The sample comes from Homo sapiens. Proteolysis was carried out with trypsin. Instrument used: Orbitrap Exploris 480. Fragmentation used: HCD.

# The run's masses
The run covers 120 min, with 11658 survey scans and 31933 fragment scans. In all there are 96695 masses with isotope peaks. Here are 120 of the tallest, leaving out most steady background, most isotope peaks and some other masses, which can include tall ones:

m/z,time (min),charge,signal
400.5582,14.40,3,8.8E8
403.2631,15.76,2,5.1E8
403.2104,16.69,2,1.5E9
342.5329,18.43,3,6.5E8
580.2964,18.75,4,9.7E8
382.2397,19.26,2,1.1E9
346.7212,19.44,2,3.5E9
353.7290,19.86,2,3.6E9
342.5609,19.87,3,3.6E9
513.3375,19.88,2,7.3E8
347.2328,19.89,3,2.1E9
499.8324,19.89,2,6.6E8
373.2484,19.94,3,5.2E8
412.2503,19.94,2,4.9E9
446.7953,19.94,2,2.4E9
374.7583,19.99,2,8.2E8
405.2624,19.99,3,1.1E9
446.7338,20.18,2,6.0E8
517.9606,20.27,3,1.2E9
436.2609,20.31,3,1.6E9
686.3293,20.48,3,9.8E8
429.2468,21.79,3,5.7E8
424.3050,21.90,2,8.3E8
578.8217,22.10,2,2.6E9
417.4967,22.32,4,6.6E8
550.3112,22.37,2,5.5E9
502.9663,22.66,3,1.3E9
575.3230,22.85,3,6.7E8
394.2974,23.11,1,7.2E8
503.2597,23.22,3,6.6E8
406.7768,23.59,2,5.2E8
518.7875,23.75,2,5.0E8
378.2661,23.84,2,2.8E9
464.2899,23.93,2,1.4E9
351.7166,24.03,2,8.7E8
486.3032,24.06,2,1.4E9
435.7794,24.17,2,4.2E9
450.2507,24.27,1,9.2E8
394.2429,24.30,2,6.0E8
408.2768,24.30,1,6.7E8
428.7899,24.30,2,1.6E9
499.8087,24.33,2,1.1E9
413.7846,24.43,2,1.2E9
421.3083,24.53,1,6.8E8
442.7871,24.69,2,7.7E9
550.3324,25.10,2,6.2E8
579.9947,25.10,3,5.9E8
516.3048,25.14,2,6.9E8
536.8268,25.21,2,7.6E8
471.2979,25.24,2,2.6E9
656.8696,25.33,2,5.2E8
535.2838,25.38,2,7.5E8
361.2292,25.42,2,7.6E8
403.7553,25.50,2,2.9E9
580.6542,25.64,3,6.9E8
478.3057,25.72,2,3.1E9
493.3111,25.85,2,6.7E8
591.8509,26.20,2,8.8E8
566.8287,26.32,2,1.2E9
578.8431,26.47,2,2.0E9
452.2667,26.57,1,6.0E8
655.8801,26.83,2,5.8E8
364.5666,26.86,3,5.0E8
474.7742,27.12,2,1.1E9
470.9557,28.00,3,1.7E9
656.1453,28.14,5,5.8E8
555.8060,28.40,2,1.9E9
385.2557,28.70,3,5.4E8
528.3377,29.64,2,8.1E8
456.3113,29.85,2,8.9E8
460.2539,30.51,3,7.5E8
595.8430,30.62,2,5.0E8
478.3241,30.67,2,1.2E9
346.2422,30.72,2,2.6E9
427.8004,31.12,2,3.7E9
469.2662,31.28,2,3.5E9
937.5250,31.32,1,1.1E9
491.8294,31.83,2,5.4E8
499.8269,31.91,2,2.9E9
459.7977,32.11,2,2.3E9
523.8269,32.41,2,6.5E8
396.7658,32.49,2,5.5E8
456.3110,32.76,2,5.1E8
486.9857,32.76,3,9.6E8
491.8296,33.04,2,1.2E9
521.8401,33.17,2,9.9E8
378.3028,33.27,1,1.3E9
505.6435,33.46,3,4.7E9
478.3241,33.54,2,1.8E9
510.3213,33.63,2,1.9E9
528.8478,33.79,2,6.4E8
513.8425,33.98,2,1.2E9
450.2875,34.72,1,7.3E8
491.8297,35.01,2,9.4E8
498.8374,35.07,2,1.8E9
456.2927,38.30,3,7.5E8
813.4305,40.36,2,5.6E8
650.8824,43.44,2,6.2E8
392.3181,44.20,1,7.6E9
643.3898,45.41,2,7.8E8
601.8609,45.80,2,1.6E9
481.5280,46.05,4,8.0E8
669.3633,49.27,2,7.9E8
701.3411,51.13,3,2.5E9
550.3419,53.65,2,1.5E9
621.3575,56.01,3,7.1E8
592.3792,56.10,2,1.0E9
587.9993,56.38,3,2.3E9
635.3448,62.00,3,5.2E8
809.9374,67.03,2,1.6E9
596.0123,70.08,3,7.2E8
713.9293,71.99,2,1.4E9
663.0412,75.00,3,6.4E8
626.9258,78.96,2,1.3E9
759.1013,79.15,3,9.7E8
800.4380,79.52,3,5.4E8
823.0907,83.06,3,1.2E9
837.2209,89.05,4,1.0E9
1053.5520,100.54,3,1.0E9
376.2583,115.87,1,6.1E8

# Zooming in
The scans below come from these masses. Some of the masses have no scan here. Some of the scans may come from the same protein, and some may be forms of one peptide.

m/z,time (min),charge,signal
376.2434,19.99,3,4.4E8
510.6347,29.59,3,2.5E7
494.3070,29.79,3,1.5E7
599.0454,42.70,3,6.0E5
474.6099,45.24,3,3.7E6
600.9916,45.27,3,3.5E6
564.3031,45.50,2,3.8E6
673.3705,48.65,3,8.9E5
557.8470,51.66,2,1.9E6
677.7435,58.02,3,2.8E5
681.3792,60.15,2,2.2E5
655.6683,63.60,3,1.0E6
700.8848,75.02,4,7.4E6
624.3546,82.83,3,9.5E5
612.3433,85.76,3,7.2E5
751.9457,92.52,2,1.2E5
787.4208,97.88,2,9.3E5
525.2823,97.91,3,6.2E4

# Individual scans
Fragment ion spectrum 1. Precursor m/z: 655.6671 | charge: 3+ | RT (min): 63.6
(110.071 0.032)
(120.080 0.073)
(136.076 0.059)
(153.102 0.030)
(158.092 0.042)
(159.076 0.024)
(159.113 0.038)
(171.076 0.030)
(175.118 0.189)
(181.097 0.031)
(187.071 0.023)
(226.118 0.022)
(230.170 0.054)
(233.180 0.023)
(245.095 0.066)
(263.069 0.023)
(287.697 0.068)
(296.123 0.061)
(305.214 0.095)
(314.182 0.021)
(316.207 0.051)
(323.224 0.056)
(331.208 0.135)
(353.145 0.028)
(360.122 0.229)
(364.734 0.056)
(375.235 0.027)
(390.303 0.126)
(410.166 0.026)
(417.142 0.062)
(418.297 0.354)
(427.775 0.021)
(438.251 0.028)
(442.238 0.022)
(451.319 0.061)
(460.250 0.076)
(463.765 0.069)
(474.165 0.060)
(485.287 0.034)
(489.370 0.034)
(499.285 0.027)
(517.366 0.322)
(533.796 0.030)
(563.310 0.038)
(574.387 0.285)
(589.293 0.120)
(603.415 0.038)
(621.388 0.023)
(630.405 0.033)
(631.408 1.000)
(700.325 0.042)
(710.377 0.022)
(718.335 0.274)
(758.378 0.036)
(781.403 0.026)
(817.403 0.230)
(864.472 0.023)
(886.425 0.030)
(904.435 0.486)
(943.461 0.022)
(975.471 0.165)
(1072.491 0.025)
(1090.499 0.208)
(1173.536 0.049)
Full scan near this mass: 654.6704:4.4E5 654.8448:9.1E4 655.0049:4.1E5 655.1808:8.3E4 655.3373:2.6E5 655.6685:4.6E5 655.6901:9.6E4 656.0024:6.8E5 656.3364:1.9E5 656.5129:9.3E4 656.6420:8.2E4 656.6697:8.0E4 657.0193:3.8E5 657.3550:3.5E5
Peaks accounted for: 175.118 y1, 331.208 y3, 460.250 y4, 589.293 y5, 718.335 y6, 817.403 y7, 904.435 y8, 975.471 y9, 1090.499 y10, 418.297 b1, 517.366 b2, 574.387 b3, 631.408 b4, 158.092 y1-NH3, 314.182 y3-NH3, 442.238 y4-H2O, 700.325 y6-H2O, 886.425 y8-H2O, 1072.491 y10-H2O, 1173.536 y11-CH4SO, 390.303 a1, 489.370 a2, 603.415 a4, 159.076 internal-AS, 187.071 internal-DA, 245.095 internal-PM[+15.9949], 263.069 internal-M[+15.9949]D, 360.122 internal-PM[+15.9949]D, 417.142 internal-GPM[+15.9949]D, 305.214 intact tag
Top hit: [+304.2071]-LVGGPM[+15.9949]DASVEEEGVR
Probability: 99%

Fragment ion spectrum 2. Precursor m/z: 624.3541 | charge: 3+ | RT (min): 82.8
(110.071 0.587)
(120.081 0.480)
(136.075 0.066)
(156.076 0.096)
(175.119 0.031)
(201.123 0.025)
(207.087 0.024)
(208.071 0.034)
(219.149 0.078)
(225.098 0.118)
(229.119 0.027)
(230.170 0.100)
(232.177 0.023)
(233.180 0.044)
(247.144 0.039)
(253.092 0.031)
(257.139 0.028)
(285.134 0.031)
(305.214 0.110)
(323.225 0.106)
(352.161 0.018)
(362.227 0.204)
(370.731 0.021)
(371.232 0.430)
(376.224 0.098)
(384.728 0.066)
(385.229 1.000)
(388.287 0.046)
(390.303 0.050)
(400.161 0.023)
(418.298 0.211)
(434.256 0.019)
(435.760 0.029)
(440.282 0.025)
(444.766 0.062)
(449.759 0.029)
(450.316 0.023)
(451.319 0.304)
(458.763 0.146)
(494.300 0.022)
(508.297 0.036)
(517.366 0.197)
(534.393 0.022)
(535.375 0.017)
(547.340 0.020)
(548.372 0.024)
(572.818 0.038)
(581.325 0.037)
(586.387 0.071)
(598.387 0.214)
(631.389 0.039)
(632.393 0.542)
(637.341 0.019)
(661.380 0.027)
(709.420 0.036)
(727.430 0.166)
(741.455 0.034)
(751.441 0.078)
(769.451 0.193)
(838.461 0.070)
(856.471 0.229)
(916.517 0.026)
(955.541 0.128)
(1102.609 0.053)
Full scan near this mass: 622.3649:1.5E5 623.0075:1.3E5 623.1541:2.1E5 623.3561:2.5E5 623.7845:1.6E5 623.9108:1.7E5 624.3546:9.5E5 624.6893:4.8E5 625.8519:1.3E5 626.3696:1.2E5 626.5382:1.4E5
Peaks accounted for: 451.319 y1, 598.387 y2, 727.430 y3, 856.471 y4, 955.541 y5, 1102.609 y6, 418.298 b1, 517.366 b2, 632.393 b3, 769.451 b4, 385.229 b4^2, 916.517 b5, 458.763 b5^2, 508.297 b6^2, 572.818 b7^2, 637.341 b8^2, 709.420 y3-H2O, 838.461 y4-H2O, 751.441 b4-H2O, 376.224 b4-H2O^2, 449.759 b5-H2O^2, 390.303 a1, 741.455 a4, 201.123 internal-VE-CO, 219.149 internal-FV-CO, 225.098 internal-N[+0.9840]H-CO, 229.119 internal-VE, 247.144 internal-FV, 253.092 internal-N[+0.9840]H, 257.139 internal-HF-CO, 285.134 internal-HF, 352.161 internal-VN[+0.9840]H, 400.161 internal-N[+0.9840]HF, 110.071 H immonium, 120.081 F immonium, 305.214 intact tag
Top hit: [+304.2071]-LVN[+0.9840]HFVEEFK[+304.2071]
Probability: 99%

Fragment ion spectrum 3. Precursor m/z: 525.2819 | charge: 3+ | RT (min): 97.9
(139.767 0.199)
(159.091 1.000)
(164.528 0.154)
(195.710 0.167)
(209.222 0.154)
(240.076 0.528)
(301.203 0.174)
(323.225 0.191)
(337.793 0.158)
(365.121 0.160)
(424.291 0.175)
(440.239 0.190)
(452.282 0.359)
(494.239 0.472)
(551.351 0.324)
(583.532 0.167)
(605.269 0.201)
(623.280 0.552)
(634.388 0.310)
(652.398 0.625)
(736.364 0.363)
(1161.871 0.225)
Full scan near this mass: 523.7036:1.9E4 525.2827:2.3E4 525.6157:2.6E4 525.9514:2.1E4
Peaks accounted for: 494.239 y4, 623.280 y5, 736.364 y6, 452.282 b1, 551.351 b2, 652.398 b3, 605.269 y5-H2O, 634.388 b3-H2O, 424.291 a1, 159.091 W immonium
Top hit: [+304.2071]-FVTWIEGVM[+31.9898]R
Probability: 85%

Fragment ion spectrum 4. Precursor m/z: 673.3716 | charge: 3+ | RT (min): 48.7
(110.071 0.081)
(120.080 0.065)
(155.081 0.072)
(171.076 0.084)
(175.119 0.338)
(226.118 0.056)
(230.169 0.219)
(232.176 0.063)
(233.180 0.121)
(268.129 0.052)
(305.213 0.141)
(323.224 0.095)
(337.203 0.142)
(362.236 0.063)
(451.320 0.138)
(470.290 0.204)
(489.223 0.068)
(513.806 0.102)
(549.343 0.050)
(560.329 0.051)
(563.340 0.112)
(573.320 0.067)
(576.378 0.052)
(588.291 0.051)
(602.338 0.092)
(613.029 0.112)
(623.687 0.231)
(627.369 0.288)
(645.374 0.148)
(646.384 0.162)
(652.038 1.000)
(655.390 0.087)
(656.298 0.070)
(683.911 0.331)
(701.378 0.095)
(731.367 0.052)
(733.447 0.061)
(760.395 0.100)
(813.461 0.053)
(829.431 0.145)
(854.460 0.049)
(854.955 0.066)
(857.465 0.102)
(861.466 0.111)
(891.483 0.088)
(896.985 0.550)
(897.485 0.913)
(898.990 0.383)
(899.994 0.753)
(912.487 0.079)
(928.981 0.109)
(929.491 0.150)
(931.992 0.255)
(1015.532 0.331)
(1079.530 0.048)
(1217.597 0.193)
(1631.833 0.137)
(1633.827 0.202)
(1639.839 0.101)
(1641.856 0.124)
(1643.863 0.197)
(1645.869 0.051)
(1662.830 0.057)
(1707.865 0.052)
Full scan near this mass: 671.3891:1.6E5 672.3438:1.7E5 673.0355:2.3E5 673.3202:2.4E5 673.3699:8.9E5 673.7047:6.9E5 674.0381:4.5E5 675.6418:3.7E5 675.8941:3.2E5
Peaks accounted for: 175.119 y1, 1079.530 y9, 470.290 b3^2, 513.806 b4^2, 563.340 b5^2, 627.369 b6^2, 683.911 b7^2, 733.447 b8^2, 813.461 b9^2, 489.223 y4-CH4SO, 588.291 y5-CH4SO, 701.378 y6-CH4SO, 829.431 y7-CH4SO, 1015.532 y9-CH4SO, 1217.597 y11-CH4SO, 652.038 parent-CH4SO^3, 305.213 intact tag
Top hit: [+304.2071]-K[+304.2071]SDSVQLVC[+57.0215]M[+15.9949]AR
Probability: 90%

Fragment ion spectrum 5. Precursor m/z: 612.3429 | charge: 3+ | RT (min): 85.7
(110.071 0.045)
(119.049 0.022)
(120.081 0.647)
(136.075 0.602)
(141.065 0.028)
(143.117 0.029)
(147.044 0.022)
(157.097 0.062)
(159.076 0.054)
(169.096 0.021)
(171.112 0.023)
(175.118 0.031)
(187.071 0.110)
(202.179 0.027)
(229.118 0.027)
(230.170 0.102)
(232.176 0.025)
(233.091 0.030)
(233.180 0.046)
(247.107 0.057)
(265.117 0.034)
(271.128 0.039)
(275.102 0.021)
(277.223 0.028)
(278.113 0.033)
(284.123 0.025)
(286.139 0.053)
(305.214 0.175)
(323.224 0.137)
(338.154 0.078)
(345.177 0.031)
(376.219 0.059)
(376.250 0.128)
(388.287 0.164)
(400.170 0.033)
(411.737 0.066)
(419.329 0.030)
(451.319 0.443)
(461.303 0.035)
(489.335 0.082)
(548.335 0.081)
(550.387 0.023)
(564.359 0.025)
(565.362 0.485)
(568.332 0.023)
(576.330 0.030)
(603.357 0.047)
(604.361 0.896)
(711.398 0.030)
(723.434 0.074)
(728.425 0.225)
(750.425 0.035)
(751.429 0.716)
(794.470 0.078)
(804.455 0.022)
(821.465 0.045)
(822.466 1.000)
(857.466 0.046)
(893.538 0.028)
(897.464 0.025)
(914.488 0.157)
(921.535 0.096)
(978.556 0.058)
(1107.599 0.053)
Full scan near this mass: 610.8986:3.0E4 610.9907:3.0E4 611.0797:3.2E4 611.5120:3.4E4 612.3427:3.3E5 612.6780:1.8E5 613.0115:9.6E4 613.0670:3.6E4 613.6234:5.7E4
Peaks accounted for: 451.319 y1, 565.362 y2, 728.425 y3, 857.466 y4, 914.488 y5, 376.250 b1, 489.335 b2, 604.361 b3, 751.429 b4, 822.466 b5, 921.535 b6, 978.556 b7, 1107.599 b8, 548.335 y2-NH3, 711.398 y3-NH3, 897.464 y5-NH3, 804.455 b5-H2O, 723.434 a4, 794.470 a5, 893.538 a6, 143.117 internal-AV-CO, 157.097 internal-VG, 159.076 internal-GE-CO, 171.112 internal-AV, 187.071 internal-GE, 229.118 internal-LD, 278.113 internal-YN, 286.139 internal-VGE, 120.081 F immonium, 136.075 Y immonium, 305.214 intact tag
Top hit: [+304.2071]-ALDFAVGEYNK[+304.2071]
Probability: 99%

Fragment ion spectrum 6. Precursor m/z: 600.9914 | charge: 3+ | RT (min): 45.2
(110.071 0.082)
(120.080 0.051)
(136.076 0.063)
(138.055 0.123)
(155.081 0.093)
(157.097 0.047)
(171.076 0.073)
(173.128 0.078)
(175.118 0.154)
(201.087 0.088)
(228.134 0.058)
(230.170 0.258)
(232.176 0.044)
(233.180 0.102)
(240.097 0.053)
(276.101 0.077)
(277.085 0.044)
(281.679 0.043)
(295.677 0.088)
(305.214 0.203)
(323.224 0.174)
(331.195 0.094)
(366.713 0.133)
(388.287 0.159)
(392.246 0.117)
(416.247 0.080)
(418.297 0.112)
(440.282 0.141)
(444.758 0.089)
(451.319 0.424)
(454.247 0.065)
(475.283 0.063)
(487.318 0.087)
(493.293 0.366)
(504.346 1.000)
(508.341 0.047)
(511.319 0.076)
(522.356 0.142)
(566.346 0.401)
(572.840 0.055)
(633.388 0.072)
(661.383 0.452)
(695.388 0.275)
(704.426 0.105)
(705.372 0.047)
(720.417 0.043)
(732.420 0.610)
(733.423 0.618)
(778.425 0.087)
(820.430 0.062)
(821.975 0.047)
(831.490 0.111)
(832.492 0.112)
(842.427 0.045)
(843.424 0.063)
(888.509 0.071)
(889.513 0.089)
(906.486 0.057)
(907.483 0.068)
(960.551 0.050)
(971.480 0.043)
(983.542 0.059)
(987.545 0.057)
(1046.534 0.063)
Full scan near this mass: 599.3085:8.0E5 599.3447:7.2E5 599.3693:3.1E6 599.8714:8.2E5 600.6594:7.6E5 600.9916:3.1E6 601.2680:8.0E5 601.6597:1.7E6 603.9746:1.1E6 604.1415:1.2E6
Peaks accounted for: 451.319 y1, 566.346 y2, 695.388 y3, 842.427 y4, 705.372 y11^2, 392.246 b1, 493.293 b2, 661.383 b4, 732.420 b5, 831.490 b6, 888.509 b7, 778.425 y4-CH4SO, 906.486 y6-CH4SO, 475.283 b2-H2O, 633.388 a4, 704.426 a5, 228.134 internal-AVG, 276.101 internal-GAM[+15.9949], 305.214 intact tag, 832.492 b6 iso1
Top hit: [+304.2071]-STPAAVGAM[+15.9949]EDK[+304.2071]
Probability: 99%

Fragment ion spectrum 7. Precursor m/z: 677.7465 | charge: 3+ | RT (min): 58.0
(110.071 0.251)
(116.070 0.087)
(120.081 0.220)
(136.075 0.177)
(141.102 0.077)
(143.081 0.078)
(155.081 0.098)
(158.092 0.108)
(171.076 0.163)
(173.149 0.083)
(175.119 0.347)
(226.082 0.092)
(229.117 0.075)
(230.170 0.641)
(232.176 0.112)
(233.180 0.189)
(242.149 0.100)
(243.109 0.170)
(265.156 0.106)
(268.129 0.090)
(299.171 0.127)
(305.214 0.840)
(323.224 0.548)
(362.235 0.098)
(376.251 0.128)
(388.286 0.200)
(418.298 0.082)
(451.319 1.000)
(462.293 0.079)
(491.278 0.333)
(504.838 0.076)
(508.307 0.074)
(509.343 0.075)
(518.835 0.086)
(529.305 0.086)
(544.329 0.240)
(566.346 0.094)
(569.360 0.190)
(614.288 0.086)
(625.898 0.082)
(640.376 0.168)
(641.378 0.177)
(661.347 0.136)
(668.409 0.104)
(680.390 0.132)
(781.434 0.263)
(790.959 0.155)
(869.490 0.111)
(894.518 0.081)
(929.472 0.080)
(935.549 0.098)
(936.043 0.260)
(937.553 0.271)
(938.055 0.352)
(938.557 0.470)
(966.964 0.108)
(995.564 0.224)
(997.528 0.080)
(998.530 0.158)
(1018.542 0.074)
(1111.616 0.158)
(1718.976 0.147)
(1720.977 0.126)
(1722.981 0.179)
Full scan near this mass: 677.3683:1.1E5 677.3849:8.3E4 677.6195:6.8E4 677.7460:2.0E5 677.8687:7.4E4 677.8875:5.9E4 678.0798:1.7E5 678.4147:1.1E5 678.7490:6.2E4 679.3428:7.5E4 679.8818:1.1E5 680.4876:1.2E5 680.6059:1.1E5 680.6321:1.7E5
Peaks accounted for: 451.319 y1, 566.346 y2, 680.390 y3, 781.434 y4, 894.518 y5, 995.564 y6, 376.251 b1, 491.278 b2, 462.293 b3^2, 518.835 b4^2, 569.360 b5^2, 625.898 b6^2, 790.959 b9^2, 305.214 intact tag
Top hit: [+304.2071]-AN[+0.9840]K[+304.2071]ITITNDK[+304.2071]
Probability: 99%

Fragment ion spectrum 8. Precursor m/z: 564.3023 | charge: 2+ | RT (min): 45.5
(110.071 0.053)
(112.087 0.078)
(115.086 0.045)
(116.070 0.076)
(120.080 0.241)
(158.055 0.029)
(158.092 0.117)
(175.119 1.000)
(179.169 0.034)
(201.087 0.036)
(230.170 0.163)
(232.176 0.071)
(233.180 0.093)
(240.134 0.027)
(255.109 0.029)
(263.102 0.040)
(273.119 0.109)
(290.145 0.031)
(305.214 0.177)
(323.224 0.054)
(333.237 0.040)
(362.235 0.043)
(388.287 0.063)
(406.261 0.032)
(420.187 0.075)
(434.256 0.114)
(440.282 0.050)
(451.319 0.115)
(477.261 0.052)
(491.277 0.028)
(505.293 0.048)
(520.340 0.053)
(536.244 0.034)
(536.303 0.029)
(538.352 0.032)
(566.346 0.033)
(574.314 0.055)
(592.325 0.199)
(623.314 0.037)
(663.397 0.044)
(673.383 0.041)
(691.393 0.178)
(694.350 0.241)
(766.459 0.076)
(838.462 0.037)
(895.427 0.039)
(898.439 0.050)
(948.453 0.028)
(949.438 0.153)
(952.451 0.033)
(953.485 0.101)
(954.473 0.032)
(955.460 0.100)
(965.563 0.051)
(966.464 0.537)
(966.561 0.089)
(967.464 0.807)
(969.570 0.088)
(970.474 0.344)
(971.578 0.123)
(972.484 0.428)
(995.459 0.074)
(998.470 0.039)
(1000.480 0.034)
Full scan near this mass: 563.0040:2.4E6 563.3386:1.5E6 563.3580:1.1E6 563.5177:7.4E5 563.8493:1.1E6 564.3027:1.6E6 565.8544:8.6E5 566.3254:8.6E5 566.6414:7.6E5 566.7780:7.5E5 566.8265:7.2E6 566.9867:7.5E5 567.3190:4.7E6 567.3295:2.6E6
Peaks accounted for: 175.119 y1, 290.145 y2, 623.314 y5, 694.350 y6, 434.256 b1, 505.293 b2, 592.325 b3, 691.393 b4, 838.462 b5, 953.485 b6, 158.092 y1-NH3, 273.119 y2-NH3, 420.187 y3-NH3, 574.314 b3-H2O, 673.383 b4-H2O, 406.261 a1, 663.397 a4, 112.087 R-NH3 immonium, 120.080 F immonium, 305.214 intact tag
Top hit: [+304.2071]-EASVFDR
Probability: 99%

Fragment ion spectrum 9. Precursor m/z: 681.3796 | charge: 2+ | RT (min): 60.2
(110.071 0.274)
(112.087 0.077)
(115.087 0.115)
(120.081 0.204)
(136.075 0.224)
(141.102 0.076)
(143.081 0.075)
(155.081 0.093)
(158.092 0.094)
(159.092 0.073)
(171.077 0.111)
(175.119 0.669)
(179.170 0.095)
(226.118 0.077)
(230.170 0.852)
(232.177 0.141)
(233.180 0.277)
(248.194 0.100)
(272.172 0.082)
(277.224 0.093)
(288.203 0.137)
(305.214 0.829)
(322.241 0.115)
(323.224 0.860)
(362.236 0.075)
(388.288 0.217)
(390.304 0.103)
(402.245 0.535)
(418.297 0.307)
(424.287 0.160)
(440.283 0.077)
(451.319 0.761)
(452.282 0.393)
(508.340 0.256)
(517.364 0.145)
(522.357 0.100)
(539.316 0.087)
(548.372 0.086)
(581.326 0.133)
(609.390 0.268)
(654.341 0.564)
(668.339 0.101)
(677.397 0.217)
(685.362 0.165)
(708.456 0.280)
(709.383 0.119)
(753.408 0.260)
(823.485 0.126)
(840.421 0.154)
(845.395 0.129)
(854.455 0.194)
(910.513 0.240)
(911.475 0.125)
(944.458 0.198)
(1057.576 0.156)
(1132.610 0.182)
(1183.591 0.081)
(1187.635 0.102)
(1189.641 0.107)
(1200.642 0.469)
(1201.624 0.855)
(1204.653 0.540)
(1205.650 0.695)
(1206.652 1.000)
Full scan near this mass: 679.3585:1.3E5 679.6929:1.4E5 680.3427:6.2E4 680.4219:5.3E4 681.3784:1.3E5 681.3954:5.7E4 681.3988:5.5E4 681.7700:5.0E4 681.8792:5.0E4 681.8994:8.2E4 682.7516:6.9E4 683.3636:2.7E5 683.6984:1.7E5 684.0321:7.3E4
Peaks accounted for: 175.119 y1, 288.203 y2, 402.245 y3, 685.362 y6, 845.395 y7, 944.458 y8, 418.297 b1, 517.364 b2, 677.397 b3, 1187.635 b8, 158.092 y1-NH3, 668.339 y6-NH3, 390.304 a1, 112.087 R-NH3 immonium, 305.214 intact tag
Top hit: [+304.2071]-LVC[+57.0215]PADNLR
Probability: 99%

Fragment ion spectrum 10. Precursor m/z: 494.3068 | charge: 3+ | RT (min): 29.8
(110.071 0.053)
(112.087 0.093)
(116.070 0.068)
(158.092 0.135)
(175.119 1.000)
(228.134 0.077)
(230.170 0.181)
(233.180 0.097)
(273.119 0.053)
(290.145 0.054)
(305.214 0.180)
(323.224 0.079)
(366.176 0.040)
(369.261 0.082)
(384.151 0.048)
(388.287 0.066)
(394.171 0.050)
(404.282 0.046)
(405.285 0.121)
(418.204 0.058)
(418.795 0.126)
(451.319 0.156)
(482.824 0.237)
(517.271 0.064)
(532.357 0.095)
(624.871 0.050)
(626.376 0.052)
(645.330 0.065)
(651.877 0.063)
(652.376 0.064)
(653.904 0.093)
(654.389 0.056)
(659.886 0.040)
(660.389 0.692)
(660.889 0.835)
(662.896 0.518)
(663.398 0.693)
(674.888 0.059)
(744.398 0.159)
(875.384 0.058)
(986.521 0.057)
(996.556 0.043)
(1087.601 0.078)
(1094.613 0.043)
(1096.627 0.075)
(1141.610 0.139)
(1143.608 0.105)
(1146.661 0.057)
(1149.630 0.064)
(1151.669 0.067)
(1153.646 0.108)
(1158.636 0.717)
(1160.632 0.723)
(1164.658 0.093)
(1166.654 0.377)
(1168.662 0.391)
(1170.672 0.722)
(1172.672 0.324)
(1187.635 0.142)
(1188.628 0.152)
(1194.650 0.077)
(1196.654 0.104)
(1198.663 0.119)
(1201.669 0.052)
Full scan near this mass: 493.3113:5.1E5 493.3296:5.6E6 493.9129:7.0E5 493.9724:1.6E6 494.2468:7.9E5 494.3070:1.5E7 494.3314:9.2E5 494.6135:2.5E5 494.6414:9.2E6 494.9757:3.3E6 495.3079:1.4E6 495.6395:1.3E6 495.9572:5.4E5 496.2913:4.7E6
Peaks accounted for: 175.119 y1, 290.145 y2, 418.204 y3, 517.271 y4, 645.330 y5, 744.398 y6, 369.261 b1^2, 418.795 b2^2, 482.824 b3^2, 532.357 b4^2, 653.904 b6^2, 158.092 y1-NH3, 273.119 y2-NH3, 112.087 R-NH3 immonium, 305.214 intact tag
Top hit: [+304.2071]-K[+304.2071]VQVQDR
Probability: 99%

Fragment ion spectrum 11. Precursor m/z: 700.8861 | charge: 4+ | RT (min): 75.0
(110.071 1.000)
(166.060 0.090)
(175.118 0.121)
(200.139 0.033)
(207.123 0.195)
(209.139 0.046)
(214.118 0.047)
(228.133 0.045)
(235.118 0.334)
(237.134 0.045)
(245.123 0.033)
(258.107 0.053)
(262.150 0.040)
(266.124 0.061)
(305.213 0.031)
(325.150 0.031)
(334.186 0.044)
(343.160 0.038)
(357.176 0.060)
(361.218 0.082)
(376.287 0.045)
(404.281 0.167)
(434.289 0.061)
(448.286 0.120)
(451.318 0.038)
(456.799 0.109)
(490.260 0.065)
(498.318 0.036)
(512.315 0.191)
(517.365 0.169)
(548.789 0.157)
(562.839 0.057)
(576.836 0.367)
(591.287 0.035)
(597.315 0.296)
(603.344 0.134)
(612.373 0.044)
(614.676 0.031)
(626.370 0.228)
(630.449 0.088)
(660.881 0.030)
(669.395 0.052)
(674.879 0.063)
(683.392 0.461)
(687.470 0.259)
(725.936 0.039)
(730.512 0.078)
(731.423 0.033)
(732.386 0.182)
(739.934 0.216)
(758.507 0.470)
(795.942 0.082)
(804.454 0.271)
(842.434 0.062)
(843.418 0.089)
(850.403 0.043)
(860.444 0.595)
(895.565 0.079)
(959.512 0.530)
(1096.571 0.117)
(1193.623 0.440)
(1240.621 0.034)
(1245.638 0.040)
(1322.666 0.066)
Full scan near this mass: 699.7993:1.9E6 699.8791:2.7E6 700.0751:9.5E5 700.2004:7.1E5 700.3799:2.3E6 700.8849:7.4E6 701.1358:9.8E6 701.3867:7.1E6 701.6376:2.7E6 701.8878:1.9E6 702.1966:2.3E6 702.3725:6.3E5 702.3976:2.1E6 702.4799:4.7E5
Peaks accounted for: 175.118 y1, 262.150 y2, 361.218 y3, 490.260 y4, 603.344 y5, 732.386 y6, 860.444 y7, 959.512 y8, 1096.571 y9, 548.789 y9^2, 1193.623 y10, 597.315 y10^2, 1322.666 y11, 404.281 b1, 517.365 b2, 630.449 b3, 687.470 b4, 758.507 b5, 895.565 b6, 448.286 b6^2, 512.315 b7^2, 576.836 b8^2, 626.370 b9^2, 683.392 b10^2, 739.934 b11^2, 804.454 b12^2, 614.676 b14^3, 245.123 y2-NH3, 842.434 y7-H2O, 843.418 y7-NH3, 674.879 b10-NH3^2, 731.423 b11-NH3^2, 795.942 b12-NH3^2, 376.287 a1, 730.512 a5, 200.139 internal-NL-CO, 207.123 internal-PH-CO, 209.139 internal-HV-CO, 214.118 internal-VN, 228.133 internal-NL, 235.118 internal-PH, 237.134 internal-HV, 258.107 internal-QE, 266.124 internal-HQ, 325.150 internal-EVN-H2O, 334.186 internal-PHV, 343.160 internal-EVN, 357.176 internal-QEV, 591.287 internal-PHVQE, 110.071 H immonium, 305.213 intact tag
Top hit: [+304.2071]-VILGAHQEVNLEPHVQEIEVSR
Probability: 99%

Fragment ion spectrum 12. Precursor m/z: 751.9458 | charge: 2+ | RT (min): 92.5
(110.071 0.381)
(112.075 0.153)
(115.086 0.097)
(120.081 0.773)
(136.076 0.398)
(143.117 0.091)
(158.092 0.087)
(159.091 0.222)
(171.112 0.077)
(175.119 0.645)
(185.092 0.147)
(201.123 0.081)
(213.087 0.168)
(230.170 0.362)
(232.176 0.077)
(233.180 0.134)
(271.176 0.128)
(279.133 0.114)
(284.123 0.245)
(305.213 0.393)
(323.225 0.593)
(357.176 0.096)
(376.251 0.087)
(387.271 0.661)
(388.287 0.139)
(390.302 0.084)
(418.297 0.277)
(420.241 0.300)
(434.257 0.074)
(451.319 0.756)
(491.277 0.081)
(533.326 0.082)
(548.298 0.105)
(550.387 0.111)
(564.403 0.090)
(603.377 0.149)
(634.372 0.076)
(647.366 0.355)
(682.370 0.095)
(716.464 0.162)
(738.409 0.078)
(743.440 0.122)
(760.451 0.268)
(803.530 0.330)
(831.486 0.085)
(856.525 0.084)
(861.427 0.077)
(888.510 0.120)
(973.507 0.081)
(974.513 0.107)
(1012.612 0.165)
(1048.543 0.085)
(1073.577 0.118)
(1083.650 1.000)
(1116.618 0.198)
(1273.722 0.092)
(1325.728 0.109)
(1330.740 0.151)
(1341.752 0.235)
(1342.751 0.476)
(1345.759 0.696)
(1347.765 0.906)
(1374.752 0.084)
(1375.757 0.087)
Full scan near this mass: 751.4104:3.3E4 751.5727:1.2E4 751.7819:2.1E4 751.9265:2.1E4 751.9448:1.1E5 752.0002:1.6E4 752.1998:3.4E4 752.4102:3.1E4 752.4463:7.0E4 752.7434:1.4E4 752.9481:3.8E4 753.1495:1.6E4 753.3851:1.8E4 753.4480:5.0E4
Peaks accounted for: 175.119 y1, 387.271 y3, 743.440 y7, 856.525 y8, 1012.612 y10, 1083.650 y11, 420.241 b1, 491.277 b2, 548.298 b3, 647.366 b4, 760.451 b5, 831.486 b6, 888.510 b7, 1116.618 b9, 158.092 y1-NH3, 271.176 y2-NH3, 357.176 internal-AGLN[+0.9840], 305.213 intact tag
Top hit: [+304.2071]-DAGVIAGLN[+0.9840]VLR
Probability: 99%

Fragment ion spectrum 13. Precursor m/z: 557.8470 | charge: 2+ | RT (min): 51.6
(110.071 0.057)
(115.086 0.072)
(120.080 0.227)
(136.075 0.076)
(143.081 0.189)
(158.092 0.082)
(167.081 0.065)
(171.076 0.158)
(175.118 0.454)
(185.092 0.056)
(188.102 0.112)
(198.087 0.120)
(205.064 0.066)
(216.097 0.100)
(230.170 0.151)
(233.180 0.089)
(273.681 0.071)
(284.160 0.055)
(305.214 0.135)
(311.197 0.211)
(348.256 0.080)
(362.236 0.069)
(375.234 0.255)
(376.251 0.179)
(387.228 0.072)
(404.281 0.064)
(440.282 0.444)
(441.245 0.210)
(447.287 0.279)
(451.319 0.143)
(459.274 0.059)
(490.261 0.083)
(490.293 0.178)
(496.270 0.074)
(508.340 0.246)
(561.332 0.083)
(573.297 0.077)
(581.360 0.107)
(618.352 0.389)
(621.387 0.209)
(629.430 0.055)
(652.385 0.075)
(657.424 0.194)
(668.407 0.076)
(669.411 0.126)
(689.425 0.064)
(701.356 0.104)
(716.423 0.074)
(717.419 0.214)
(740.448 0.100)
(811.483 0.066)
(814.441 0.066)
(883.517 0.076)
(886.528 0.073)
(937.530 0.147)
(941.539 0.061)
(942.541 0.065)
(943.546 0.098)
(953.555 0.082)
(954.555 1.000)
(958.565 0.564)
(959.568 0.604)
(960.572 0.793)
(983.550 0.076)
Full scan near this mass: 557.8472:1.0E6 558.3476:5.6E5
Peaks accounted for: 175.118 y1, 668.407 y6, 376.251 b1, 447.287 b2, 657.424 b4, 158.092 y1-NH3, 441.245 y4-NH3, 348.256 a1, 629.430 a4, 305.214 intact tag
Top hit: [+304.2071]-AAPLPSVR
Probability: 90%

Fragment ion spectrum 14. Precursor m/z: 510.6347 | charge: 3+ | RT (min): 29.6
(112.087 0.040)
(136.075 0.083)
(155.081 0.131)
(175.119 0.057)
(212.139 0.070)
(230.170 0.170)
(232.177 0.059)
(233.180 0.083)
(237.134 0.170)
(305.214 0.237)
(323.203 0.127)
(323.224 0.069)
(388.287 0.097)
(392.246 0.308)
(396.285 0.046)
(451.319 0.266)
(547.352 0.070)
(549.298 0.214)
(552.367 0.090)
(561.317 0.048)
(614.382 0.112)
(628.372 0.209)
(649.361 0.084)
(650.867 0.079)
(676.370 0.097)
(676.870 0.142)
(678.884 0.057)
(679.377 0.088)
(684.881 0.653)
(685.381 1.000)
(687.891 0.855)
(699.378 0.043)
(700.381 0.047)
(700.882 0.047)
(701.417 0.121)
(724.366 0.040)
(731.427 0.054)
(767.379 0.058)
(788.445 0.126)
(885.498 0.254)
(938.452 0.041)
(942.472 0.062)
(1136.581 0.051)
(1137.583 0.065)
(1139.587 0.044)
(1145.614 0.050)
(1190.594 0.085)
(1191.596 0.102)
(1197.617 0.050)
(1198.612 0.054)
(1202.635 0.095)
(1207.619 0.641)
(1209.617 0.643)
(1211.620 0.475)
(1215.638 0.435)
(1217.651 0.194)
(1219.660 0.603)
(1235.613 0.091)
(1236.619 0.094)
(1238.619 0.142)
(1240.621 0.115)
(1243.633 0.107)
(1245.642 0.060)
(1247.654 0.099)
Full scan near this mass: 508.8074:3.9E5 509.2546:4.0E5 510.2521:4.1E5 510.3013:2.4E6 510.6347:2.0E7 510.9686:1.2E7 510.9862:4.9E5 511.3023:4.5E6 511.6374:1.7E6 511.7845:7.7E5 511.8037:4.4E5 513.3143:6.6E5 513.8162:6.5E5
Peaks accounted for: 451.319 y1, 614.382 y2, 701.417 y3, 788.445 y4, 885.498 y5, 392.246 b1, 323.203 b3^2, 561.317 y7-NH3^2, 628.372 b3-NH3, 112.087 R-NH3 immonium, 136.075 Y immonium, 305.214 intact tag
Top hit: [+304.2071]-SPRPSSYK[+304.2071]
Probability: 99%

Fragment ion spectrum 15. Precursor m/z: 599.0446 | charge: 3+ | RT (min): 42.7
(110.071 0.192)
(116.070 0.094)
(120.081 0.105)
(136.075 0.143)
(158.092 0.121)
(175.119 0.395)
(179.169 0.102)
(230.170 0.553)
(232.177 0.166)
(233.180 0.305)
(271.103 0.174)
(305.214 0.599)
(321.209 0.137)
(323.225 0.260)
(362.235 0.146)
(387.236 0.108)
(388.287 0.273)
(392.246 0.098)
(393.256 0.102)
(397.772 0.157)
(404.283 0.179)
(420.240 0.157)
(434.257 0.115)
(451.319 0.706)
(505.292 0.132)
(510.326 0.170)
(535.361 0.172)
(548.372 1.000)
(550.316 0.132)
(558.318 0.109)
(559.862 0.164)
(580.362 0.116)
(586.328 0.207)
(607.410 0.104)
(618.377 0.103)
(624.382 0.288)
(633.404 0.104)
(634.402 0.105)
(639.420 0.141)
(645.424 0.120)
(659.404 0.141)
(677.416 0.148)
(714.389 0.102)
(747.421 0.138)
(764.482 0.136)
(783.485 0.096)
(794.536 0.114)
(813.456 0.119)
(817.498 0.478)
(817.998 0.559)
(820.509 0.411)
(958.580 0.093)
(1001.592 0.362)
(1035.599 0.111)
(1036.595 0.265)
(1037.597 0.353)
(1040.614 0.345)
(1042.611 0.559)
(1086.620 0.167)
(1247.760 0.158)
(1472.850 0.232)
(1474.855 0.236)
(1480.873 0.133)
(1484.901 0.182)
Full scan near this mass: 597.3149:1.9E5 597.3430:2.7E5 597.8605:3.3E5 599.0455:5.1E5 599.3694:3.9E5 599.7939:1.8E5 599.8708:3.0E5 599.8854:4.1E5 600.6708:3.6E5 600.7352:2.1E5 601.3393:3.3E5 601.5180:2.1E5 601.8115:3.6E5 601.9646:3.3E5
Peaks accounted for: 451.319 y1, 548.372 y2, 677.416 y3, 1001.592 y6, 362.235 b1, 794.536 b2, 397.772 b2^2, 510.326 b4^2, 559.862 b5^2, 1247.760 b6, 624.382 b6^2, 659.404 y3-H2O, 305.214 intact tag
Top hit: [+304.2071]-GK[+304.2071]PQVEPK[+304.2071]
Probability: 99%

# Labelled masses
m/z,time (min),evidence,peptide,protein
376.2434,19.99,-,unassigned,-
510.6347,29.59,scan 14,[+304.2071]-SPRPSSYK[+304.2071],PLG
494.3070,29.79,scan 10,[+304.2071]-K[+304.2071]VQVQDR,MXRA5
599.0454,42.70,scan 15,[+304.2071]-GK[+304.2071]PQVEPK[+304.2071],PLG (or a close relative)
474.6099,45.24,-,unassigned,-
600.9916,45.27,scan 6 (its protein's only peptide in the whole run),[+304.2071]-STPAAVGAM[+15.9949]EDK[+304.2071],TES (rests on one peptide)
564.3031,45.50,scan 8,[+304.2071]-EASVFDR,MXRA5
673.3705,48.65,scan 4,[+304.2071]-K[+304.2071]SDSVQLVC[+57.0215]M[+15.9949]AR,MXRA5
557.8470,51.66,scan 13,[+304.2071]-AAPLPSVR,MXRA5
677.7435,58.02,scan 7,[+304.2071]-AN[+0.9840]K[+304.2071]ITITNDK[+304.2071],HSPA1A (or a close relative)
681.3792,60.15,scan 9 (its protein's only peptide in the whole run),[+304.2071]-LVC[+57.0215]PADNLR,VWF (rests on one peptide)
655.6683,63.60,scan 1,[+304.2071]-LVGGPM[+15.9949]DASVEEEGVR,CST3
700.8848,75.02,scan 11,[+304.2071]-VILGAHQEVNLEPHVQEIEVSR,PLG
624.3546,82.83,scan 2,[+304.2071]-LVN[+0.9840]HFVEEFK[+304.2071],HSPA1A
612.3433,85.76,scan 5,[+304.2071]-ALDFAVGEYNK[+304.2071],CST3
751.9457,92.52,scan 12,[+304.2071]-DAGVIAGLN[+0.9840]VLR,HSPA1A (or a close relative)
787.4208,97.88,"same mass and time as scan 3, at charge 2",[+304.2071]-FVTWIEGVM[+31.9898]R,PLG
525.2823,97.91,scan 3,[+304.2071]-FVTWIEGVM[+31.9898]R,PLG

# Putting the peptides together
- Scans 1 and 5: 2 peptides of Cystatin-C (CST3, P01034). These scans cover residues 35-50 and 52-62 of its 146 residues.
- Scans 2, 7 and 12: 3 peptides of Heat shock 70 kDa protein 1A (HSPA1A, P0DMV8). These scans cover residues 160-171, 237-246 and 498-507 of its 641 residues. 2 of the peptides could also come from a close relative.
- Scans 3, 11, 14 and 15: 4 peptides of Plasminogen (PLG, P00747). These scans cover residues 568-575, 627-656 and 799-808 of its 810 residues. 1 of the peptides could also come from a close relative.
- Scans 4, 8, 10 and 13: 4 peptides of Matrix-remodeling-associated protein 5 (MXRA5, Q9NR99). These scans cover residues 1917-1923, 2073-2080, 2510-2521 and 2700-2706 of its 2828 residues.